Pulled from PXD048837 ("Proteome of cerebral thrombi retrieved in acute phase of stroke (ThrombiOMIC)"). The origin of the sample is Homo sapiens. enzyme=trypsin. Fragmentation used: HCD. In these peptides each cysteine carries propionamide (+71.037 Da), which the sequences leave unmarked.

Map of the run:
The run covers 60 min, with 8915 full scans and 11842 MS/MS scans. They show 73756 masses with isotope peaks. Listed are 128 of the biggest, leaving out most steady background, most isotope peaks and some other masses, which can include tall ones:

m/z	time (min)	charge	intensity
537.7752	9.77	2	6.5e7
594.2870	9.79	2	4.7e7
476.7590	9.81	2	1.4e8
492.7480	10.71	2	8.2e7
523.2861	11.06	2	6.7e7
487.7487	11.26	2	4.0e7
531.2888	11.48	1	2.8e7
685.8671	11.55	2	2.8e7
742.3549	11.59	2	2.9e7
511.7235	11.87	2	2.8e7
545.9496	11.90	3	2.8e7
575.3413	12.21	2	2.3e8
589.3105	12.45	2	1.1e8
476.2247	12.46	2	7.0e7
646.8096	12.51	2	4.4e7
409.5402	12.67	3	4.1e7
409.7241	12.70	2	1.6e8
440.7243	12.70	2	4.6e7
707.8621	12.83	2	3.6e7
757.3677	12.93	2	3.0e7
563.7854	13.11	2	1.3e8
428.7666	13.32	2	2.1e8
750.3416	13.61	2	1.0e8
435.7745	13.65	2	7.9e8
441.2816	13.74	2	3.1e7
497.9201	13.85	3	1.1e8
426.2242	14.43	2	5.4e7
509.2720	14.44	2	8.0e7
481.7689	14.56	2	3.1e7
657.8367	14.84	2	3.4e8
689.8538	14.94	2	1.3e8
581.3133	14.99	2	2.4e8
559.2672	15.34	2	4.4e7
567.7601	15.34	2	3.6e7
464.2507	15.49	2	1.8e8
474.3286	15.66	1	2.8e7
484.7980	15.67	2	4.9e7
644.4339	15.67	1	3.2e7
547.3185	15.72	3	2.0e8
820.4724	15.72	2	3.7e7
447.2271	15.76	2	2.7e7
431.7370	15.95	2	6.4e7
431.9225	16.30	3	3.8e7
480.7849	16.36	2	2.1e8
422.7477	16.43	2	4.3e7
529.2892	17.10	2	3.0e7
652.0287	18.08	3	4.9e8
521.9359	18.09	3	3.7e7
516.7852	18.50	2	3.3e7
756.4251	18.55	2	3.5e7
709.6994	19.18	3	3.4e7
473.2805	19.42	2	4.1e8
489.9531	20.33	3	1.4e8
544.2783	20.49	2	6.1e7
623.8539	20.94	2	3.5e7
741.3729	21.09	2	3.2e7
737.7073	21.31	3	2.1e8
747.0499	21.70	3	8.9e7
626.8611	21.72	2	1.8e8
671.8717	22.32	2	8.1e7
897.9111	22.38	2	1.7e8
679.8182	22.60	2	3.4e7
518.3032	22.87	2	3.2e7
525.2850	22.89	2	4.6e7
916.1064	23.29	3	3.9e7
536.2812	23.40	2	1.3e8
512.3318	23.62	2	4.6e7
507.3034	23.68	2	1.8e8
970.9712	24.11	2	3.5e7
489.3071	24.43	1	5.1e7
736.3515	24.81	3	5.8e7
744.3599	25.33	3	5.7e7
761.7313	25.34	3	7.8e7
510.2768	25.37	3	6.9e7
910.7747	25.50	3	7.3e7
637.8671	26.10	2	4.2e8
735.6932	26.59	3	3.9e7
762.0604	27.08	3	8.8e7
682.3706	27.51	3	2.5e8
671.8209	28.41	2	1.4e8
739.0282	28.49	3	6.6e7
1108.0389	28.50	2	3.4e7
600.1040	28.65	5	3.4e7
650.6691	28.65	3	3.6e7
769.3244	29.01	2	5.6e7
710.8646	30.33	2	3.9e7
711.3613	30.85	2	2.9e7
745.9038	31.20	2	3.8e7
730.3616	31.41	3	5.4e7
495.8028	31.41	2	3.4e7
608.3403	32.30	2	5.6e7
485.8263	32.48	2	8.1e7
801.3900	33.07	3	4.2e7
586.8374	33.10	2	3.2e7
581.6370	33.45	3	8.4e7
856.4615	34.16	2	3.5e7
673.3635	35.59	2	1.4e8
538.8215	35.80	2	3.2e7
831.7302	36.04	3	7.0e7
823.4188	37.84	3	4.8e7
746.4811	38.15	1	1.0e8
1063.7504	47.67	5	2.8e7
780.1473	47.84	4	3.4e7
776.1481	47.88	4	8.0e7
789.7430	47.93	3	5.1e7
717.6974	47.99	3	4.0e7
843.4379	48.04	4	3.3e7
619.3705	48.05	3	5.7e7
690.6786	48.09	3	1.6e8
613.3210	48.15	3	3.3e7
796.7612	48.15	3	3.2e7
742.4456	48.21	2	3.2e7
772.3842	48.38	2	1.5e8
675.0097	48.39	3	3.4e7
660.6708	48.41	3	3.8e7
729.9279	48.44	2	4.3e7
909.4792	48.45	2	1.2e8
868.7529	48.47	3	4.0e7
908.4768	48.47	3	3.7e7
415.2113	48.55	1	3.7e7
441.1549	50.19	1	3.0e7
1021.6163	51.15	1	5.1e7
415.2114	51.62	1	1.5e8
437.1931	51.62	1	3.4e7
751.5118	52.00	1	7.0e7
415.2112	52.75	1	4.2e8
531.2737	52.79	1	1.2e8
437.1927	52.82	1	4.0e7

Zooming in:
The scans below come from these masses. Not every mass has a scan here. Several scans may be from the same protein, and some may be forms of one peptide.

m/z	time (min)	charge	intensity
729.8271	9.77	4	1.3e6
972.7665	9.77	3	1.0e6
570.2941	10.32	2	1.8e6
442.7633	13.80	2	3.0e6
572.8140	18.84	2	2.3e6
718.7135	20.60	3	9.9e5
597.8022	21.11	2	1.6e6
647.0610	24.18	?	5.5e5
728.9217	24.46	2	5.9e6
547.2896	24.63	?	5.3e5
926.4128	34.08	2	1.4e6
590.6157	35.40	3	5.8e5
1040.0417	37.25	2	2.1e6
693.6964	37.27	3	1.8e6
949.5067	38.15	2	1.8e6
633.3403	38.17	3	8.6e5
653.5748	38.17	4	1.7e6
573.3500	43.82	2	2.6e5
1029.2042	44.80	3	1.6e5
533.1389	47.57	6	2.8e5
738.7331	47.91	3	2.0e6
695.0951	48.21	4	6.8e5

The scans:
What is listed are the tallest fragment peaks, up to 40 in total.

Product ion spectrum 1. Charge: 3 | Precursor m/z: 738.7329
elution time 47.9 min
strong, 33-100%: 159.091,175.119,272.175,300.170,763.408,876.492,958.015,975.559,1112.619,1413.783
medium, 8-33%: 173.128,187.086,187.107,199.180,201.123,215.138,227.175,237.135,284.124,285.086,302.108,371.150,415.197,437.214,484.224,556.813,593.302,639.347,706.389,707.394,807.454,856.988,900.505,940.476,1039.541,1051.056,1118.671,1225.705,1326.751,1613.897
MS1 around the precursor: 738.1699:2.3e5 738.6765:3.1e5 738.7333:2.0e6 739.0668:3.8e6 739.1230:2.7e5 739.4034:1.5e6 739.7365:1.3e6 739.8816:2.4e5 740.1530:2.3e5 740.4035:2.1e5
Assignment: IWDSVSLSTLHVLGLGVFDR (near certain, 99%)
Peak assignments: Imm-W = 159.091 | int SL-28 = 173.128 | y1 = 175.119 | int SV = 187.107 | int SL = 201.123 | int TL = 215.138 | int HV = 237.135 | a2 = 272.175 | b2 = 300.170 | b3 = 415.197 | y3 = 437.214 | y10^2 = 556.813 | y5 = 593.302 | y6 = 706.389 | y13^2 = 707.394 | y7 = 763.408 | y15^2 = 807.454 | y16^2 = 856.988 | y8 = 876.492 | y17^2 = 900.505 | y18^2 = 958.015 | y9 = 975.559 | y19^2 = 1051.056 | y10 = 1112.619 | y11 = 1225.705 | y12 = 1326.751 | y13 = 1413.783 | y15 = 1613.897

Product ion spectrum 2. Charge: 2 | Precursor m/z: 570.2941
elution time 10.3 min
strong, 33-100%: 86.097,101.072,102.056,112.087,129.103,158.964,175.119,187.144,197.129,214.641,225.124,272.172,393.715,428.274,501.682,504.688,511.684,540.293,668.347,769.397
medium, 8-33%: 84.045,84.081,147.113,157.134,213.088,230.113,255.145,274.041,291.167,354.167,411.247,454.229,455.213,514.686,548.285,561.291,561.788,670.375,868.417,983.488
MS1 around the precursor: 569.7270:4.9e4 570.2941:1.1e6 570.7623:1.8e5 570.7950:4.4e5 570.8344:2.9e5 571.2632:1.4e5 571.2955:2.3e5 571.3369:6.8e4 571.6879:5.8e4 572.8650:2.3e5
Assignment: [Gln->pyro-Glu]-QIETQERPR (near certain, 99%)
Peak assignments: a1 = 84.045 | Imm-L/I = 86.097 | Imm-Q = 101.072 | Imm-E = 102.056 | Imm-R-17 = 112.087 | y1 = 175.119 | a2 = 197.129 | b2 = 225.124 | int TQ = 230.113 | y2-17 = 255.145 | y2 = 272.172 | b3 = 354.167 | y6^2 = 393.715 | y3-17 = 411.247 | y3 = 428.274 | b4 = 455.213 | y4-17 = 540.293 | prec-18^2 = 561.291 | prec-18^2 isotope = 561.788 | y5-17 = 668.347 | y6-17 = 769.397 | b7 = 868.417

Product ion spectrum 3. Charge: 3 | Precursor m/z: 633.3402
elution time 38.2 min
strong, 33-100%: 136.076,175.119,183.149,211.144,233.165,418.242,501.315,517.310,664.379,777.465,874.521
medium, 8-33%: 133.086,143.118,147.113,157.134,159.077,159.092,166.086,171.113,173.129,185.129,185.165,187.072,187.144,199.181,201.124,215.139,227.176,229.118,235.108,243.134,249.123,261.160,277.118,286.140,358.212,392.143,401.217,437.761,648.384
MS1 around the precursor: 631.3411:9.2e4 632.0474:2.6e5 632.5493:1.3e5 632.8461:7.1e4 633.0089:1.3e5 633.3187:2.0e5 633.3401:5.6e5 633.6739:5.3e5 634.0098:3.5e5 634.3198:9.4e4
Assignment: FIFEDTTGLPLFVGSVR (very likely, 90%)
Peak assignments: int GL-28 = 143.118 | int TG = 159.077 | int GL = 171.113 | y1 = 175.119 | int LP-28 = 183.149 | int LP = 211.144 | a2 = 233.165 | int FE-28 = 249.123 | b2 = 261.160 | int FE = 277.118 | int PLF = 358.212 | int FED = 392.143 | y4-17 = 401.217 | y4 = 418.242 | y8^2 = 437.761 | y5 = 517.310 | y6 = 664.379 | y7 = 777.465 | y8 = 874.521

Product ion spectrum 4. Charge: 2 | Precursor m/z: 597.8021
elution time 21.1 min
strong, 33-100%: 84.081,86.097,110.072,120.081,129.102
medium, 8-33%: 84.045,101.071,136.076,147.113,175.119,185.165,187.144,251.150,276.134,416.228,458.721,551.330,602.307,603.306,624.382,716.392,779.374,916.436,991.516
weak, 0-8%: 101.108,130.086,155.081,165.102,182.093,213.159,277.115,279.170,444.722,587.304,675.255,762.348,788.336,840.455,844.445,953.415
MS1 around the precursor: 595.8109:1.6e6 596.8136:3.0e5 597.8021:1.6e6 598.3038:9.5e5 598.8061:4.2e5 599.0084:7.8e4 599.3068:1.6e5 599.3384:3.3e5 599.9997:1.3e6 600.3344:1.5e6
Assignment: KLENMYHLF (toss-up, 40%)
Peak assignments: Imm-E-18 = 84.045 | Imm-K-17 = 84.081 | Imm-L/I = 86.097 | a1 = 101.108 | Imm-H = 110.072 | Imm-F = 120.081 | Imm-Y = 136.076 | int HL = 251.150 | y2 = 279.170 | y3 = 416.228 | b7^2 = 458.721 | b6-17 = 762.348 | b6 = 779.374 | b7 = 916.436 | y7 = 953.415

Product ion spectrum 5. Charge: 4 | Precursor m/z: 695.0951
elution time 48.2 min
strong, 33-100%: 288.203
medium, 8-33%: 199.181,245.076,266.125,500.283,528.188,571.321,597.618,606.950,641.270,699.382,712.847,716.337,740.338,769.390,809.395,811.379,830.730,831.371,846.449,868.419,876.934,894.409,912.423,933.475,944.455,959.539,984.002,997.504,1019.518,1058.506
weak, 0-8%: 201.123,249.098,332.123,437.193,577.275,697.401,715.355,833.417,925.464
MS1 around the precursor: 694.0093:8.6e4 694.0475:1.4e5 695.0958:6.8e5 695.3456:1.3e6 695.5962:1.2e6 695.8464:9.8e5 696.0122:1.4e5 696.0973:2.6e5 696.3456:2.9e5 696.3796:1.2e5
Assignment: HQM[Oxidation]DLVATLSQLGLQELFQAPDLR + a calcium ion in place of two protons (+37.947 Da) (site open) (very likely, 90%)
Peak assignments: int LS = 201.123 | b2-17 = 249.098 | b2 = 266.125 | y2 = 288.203 | y4 = 500.283 | b4 = 528.188 | y5 = 571.321 | b5-64 = 577.275 | b5 = 641.270 | y6 = 699.382 | y12^2 = 712.847 | b6 = 740.338 | y13^2 = 769.390 | b7 = 811.379 | y14^2 = 833.417 | y7 = 846.449 | y15-17^2 = 868.419 | y15^2 = 876.934 | b8-18 = 894.409 | b8 = 912.423 | y16^2 = 933.475 | y8 = 959.539 | y17^2 = 984.002 | y18^2 = 1019.518

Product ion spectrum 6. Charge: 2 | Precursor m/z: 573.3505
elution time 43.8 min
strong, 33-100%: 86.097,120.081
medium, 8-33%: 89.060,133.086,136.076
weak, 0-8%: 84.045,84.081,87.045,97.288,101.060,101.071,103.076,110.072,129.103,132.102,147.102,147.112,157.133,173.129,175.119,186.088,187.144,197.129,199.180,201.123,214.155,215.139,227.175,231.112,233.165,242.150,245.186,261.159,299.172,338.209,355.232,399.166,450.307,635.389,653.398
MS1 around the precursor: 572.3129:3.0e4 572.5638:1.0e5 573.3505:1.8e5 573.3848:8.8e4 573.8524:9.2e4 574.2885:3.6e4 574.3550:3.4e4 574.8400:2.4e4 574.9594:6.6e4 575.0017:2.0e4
Assignment: QLLLGQFTLL (likely, 75%)
Peak assignments: Imm-Q-17 = 84.045 | Imm-L/I = 86.097 | a1 = 101.071 | Imm-F = 120.081 | y1 = 132.102 | int GQ = 186.088 | int TL-28 = 187.144 | int TL-18 = 197.129 | a2 = 214.155 | int TL = 215.139 | y2-18 = 227.175 | b2 = 242.150 | y2 = 245.186 | int LGQ = 299.172 | b3-17 = 338.209 | b3 = 355.232 | b4-18 = 450.307 | b6-18 = 635.389 | b6 = 653.398

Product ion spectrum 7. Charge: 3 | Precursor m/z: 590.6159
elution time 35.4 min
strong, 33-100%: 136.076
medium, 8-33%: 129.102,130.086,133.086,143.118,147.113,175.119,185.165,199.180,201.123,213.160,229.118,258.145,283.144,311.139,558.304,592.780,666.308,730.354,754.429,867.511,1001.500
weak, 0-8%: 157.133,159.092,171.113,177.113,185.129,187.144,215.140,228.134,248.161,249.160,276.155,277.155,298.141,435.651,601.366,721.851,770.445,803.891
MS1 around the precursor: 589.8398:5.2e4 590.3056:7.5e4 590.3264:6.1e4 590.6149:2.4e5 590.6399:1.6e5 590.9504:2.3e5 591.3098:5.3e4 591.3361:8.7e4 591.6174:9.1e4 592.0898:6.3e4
Assignment: YFYTGAEILGLIDEK with a calcium ion in place of two protons (+37.947 Da) (unlocalised) (toss-up, 40%)
Peak assignments: y1-18 = 129.102 | y1-17 = 130.086 | Imm-Y = 136.076 | y1 = 147.113 | y2-18 = 258.145 | y2 = 276.155 | a2 = 283.144 | b2 = 311.139 | y13^2 = 730.354 | y14^2 = 803.891

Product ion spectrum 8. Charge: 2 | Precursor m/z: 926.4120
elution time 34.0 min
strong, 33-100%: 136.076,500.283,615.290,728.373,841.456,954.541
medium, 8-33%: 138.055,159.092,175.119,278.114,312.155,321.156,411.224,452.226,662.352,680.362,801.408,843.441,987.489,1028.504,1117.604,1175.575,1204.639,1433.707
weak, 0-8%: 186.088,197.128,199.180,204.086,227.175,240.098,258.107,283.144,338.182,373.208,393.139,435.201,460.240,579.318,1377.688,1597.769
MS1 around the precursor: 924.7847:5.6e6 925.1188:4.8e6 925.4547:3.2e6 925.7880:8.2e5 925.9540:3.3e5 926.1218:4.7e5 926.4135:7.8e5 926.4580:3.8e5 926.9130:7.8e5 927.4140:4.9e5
Assignment: LGWDDDYWSVDPLDR (very likely, 85%)
Peak assignments: Imm-Y = 136.076 | Imm-W = 159.092 | y1 = 175.119 | int VDP = 312.155 | y4 = 500.283 | y7 = 801.408 | y8 = 987.489

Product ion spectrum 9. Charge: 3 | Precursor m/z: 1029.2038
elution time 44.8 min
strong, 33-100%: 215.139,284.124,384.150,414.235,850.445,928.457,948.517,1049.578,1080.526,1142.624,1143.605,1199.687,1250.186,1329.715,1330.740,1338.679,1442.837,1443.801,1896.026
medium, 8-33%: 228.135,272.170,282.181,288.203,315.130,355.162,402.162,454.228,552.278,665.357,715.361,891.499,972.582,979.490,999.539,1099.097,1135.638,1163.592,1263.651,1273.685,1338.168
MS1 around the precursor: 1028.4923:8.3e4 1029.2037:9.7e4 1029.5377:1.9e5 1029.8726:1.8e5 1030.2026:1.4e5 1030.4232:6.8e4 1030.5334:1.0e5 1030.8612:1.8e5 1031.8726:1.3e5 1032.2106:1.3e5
Assignment: DAQSWTISVTTPADAVIGHYSLLLQVSGR (very likely, 90%)
Peak assignments: int PAD = 284.124 | b3 = 315.130 | int PADA = 355.162 | b4-18 = 384.150 | b4 = 402.162 | int PADAV = 454.228 | y12^2 = 665.357 | y18^2 = 948.517 | y9 = 972.582 | y20^2 = 1049.578 | y21^2 = 1099.097 | y10 = 1135.638 | y22^2 = 1142.624 | y12 = 1329.715 | y13 = 1442.837 | y18 = 1896.026

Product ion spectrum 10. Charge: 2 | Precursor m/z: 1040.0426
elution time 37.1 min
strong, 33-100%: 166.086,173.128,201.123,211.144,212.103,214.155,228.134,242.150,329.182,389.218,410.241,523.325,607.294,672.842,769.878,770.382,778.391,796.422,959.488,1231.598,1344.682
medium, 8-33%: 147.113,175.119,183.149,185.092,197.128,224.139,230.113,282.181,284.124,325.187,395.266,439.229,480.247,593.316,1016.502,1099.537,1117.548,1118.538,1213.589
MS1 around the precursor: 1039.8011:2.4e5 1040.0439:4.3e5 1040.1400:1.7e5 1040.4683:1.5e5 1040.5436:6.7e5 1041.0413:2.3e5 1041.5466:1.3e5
Assignment: LPLAQSADYGTNLQTVQLF (near certain, 99%)
Peak assignments: y1 = 166.086 | a2 = 183.149 | b2 = 211.144 | int PLA = 282.181 | int TNL = 329.182 | y3-18 = 389.218 | b4 = 395.266 | int PLAQ = 410.241 | b5 = 523.325 | b8 = 796.422 | b9 = 959.488 | b10 = 1016.502 | b11-18 = 1099.537 | b11 = 1117.548 | b12-18 = 1213.589 | b12 = 1231.598 | b13 = 1344.682

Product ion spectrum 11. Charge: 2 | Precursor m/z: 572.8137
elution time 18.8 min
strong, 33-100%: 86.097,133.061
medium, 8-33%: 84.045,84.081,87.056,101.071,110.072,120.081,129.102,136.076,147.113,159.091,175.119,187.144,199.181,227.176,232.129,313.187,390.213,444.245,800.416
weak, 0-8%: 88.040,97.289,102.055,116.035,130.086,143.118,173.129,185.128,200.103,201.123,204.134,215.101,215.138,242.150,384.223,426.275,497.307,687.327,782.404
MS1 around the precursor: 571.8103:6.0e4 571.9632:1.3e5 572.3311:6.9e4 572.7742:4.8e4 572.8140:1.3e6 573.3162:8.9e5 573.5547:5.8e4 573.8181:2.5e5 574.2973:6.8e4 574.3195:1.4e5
Assignment: ILAQATSDLVN (near certain, 99%)
Peak assignments: Imm-Q-17 = 84.045 | Imm-L/I = 86.097 | Imm-N = 87.056 | Imm-D = 88.040 | Imm-Q = 101.071 | y1-17 = 116.035 | y1 = 133.061 | int LA = 185.128 | a2 = 199.181 | int AQ = 200.103 | y2-17 = 215.101 | b2 = 227.176 | y2 = 232.129 | int LAQ = 313.187 | int LAQA = 384.223 | b4 = 426.275 | b5 = 497.307 | b8-18 = 782.404 | b8 = 800.416

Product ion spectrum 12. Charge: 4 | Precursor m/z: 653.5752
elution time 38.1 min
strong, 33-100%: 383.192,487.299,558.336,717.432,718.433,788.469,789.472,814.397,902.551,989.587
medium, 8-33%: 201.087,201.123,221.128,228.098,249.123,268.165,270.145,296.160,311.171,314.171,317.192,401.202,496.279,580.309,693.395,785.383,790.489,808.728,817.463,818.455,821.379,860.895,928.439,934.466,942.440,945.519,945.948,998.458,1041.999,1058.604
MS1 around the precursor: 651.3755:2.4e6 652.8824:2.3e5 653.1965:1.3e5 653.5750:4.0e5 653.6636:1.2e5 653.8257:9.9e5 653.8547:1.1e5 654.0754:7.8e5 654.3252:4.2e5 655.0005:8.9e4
Assignment: AVSSAIAQLLGEVAQGNENYAGIAAR + a calcium ion in place of two protons (+37.947 Da) (site open) (toss-up, 40%)
Peak assignments: y3 = 317.192 | y5 = 487.299 | y6 = 558.336 | y20^2 = 1041.999

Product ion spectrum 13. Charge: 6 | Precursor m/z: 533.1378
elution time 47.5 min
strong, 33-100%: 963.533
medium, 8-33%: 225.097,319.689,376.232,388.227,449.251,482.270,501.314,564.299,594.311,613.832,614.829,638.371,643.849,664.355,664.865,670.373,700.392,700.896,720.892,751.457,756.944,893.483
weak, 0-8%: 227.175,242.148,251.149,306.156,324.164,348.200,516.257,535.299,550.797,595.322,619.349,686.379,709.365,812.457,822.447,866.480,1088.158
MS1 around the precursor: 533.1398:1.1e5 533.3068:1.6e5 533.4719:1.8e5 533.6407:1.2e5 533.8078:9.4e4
Assignment: TPIHVAISSQHGVIIQLLVSHPDIHLNVR (near certain, 99%)
Peak assignments: int SH = 225.097 | int II = 227.175 | int IQ = 242.148 | int IH = 251.149 | int VSH-18 = 306.156 | y5^2 = 319.689 | int VSH = 324.164 | int PIH = 348.200 | y6^2 = 376.232 | y3 = 388.227 | b4 = 449.251 | y8^2 = 482.270 | y4 = 501.314 | y9^2 = 550.797 | y10^2 = 594.311 | b12^2 = 614.829 | b6 = 619.349 | y5 = 638.371 | y11^2 = 643.849 | b13^2 = 664.355 | y12^2 = 700.392 | y12^2 isotope = 700.896 | b14^2 = 720.892 | y6 = 751.457 | y13^2 = 756.944 | y14-17^2 = 812.457 | y7 = 866.480 | y8 = 963.533

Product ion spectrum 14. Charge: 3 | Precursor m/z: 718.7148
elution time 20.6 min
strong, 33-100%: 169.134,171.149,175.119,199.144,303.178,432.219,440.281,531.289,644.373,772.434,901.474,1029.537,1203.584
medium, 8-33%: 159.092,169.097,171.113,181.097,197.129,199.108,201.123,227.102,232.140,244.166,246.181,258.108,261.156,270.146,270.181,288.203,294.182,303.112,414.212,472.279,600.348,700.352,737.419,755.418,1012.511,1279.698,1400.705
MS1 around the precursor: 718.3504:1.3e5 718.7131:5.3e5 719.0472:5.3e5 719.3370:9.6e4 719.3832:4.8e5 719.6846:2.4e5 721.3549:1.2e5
Assignment: VVAPTISSPVCQEQLVEAGR (near certain, 99%)
Peak assignments: int AP = 169.097 | int PV-28 = 169.134 | int VA = 171.113 | a2 = 171.149 | y1 = 175.119 | int PT-18 = 181.097 | int PV = 197.129 | int PT = 199.108 | b2 = 199.144 | int IS = 201.123 | y2 = 232.140 | int QE = 258.108 | int APT = 270.146 | b3 = 270.181 | int CQ = 303.112 | y3 = 303.178 | y4-18 = 414.212 | y4 = 432.219 | y5 = 531.289 | y6 = 644.373 | y12^2 = 700.352 | b8-18 = 737.419 | y7 = 772.434 | y8 = 901.474 | y9-17 = 1012.511 | y9 = 1029.537 | y10 = 1203.584

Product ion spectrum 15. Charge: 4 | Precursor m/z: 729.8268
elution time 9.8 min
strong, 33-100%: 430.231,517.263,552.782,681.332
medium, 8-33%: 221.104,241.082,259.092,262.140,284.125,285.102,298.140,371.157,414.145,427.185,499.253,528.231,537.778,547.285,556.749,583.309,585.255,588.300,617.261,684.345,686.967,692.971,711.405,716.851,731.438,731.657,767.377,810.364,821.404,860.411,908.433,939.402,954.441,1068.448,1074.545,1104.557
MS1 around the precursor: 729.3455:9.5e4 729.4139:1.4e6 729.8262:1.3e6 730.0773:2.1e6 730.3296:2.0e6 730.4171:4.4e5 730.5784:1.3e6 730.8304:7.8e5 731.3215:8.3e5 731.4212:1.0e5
Assignment: PAEETGPQEEEGETAGEAPVSHHAATER (near certain, 99%)
Peak assignments: int EE-18 = 241.082 | int EE = 259.092 | b3 = 298.140 | b4 = 427.185 | b5 = 528.231 | y5 = 547.285 | y10^2 = 552.782 | b6 = 585.255 | y11^2 = 588.300 | y13^2 = 681.332 | y6 = 684.345 | y14^2 = 716.851 | y15^2 = 767.377 | b8 = 810.364 | y7 = 821.404 | y17^2 = 860.411 | y8 = 908.433 | b9 = 939.402 | b10 = 1068.448 | y10 = 1104.557

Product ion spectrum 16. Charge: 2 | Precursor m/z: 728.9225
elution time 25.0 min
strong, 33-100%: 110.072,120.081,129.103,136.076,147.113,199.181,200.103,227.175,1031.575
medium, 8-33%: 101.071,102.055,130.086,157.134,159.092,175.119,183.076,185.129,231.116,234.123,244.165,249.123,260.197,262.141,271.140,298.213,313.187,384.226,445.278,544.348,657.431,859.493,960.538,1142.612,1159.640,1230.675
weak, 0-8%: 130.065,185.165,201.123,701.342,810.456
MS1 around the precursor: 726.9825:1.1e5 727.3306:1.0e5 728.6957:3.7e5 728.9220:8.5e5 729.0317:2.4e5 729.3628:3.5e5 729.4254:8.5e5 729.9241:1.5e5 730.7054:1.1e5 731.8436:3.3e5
Relative to scan 11, this peptide measures about 312.22 Da heavier. Shared peaks include scan 11's b2. Moved by the same mass: scan 11's y1 to 445.278 (y4 here), y2 to 544.348 (y5 here).
Assignment: ILAQATSDLVNAIK (near certain, 99%)
Peak assignments: Imm-Q = 101.071 | y1-18 = 129.103 | y1-17 = 130.086 | y1 = 147.113 | int LA-28 = 157.134 | int LA = 185.129 | a2 = 199.181 | int AQ = 200.103 | b2 = 227.175 | y2 = 260.197 | int AQA = 271.140 | b3 = 298.213 | int LAQ = 313.187 | int LAQA = 384.226 | y4 = 445.278 | y5 = 544.348 | y6 = 657.431 | y8 = 859.493 | y9 = 960.538 | y10 = 1031.575 | y11-17 = 1142.612 | y11 = 1159.640 | y12 = 1230.675

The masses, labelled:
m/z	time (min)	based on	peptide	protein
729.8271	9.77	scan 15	PAEETGPQEEEGETAGEAPVSHHAATER	SPTB
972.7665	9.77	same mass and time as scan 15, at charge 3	PAEETGPQEEEGETAGEAPVSHHAATER	SPTB
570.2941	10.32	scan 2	[Gln->pyro-Glu]-QIETQERPR	SPTB
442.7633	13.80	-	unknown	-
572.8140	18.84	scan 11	ILAQATSDLVN	TLN1
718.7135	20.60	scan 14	VVAPTISSPVCQEQLVEAGR	TLN1
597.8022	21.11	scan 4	KLENMYHLF (only a guess)	SPTB, if the peptide is right
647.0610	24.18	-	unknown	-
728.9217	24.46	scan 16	ILAQATSDLVNAIK	TLN1
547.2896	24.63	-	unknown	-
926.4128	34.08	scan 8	LGWDDDYWSVDPLDR	GSN
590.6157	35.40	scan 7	YFYTGAEILGLIDEK with a calcium ion in place of two protons (+37.947 Da) (unlocalised) (only a guess)	SPTB, if the peptide is right
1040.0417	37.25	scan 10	LPLAQSADYGTNLQTVQLF	SPTB
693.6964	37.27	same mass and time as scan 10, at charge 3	LPLAQSADYGTNLQTVQLF	SPTB
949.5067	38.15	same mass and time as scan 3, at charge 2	FIFEDTTGLPLFVGSVR	SERPINF2
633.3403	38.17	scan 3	FIFEDTTGLPLFVGSVR	SERPINF2
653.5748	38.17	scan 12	AVSSAIAQLLGEVAQGNENYAGIAAR plus a calcium ion in place of two protons (+37.947 Da), site not determined (only a guess)	TLN1, if the peptide is right
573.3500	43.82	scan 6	QLLLGQFTLL (uncertain)	EPB42, if the peptide is right
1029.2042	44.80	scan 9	DAQSWTISVTTPADAVIGHYSLLLQVSGR	EPB42
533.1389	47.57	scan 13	TPIHVAISSQHGVIIQLLVSHPDIHLNVR	ANKFY1
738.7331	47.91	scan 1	IWDSVSLSTLHVLGLGVFDR	EML2
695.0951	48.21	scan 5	HQM[Oxidation]DLVATLSQLGLQELFQAPDLR with a calcium ion in place of two protons (+37.947 Da) (unlocalised)	SERPINF2

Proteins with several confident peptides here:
- Scans 2, 10 and 15: 3 peptides of Spectrin beta chain, erythrocytic (SPTB, P11277). These scans cover residues 1498-1516, 1925-1933 and 2085-2112 of its 2137 residues. Scans 4 and 7 may belong here too.
- Scans 3 and 5: 2 peptides of Alpha-2-antiplasmin (SERPINF2, P08697). These scans cover residues 343-366 and 418-434 of its 491 residues.
- Scans 11, 14 and 16: 3 peptides of Talin-1 (TLN1, Q9Y490). These scans cover residues 722-741 and 828-841 of its 2541 residues. Scan 12 may belong here too.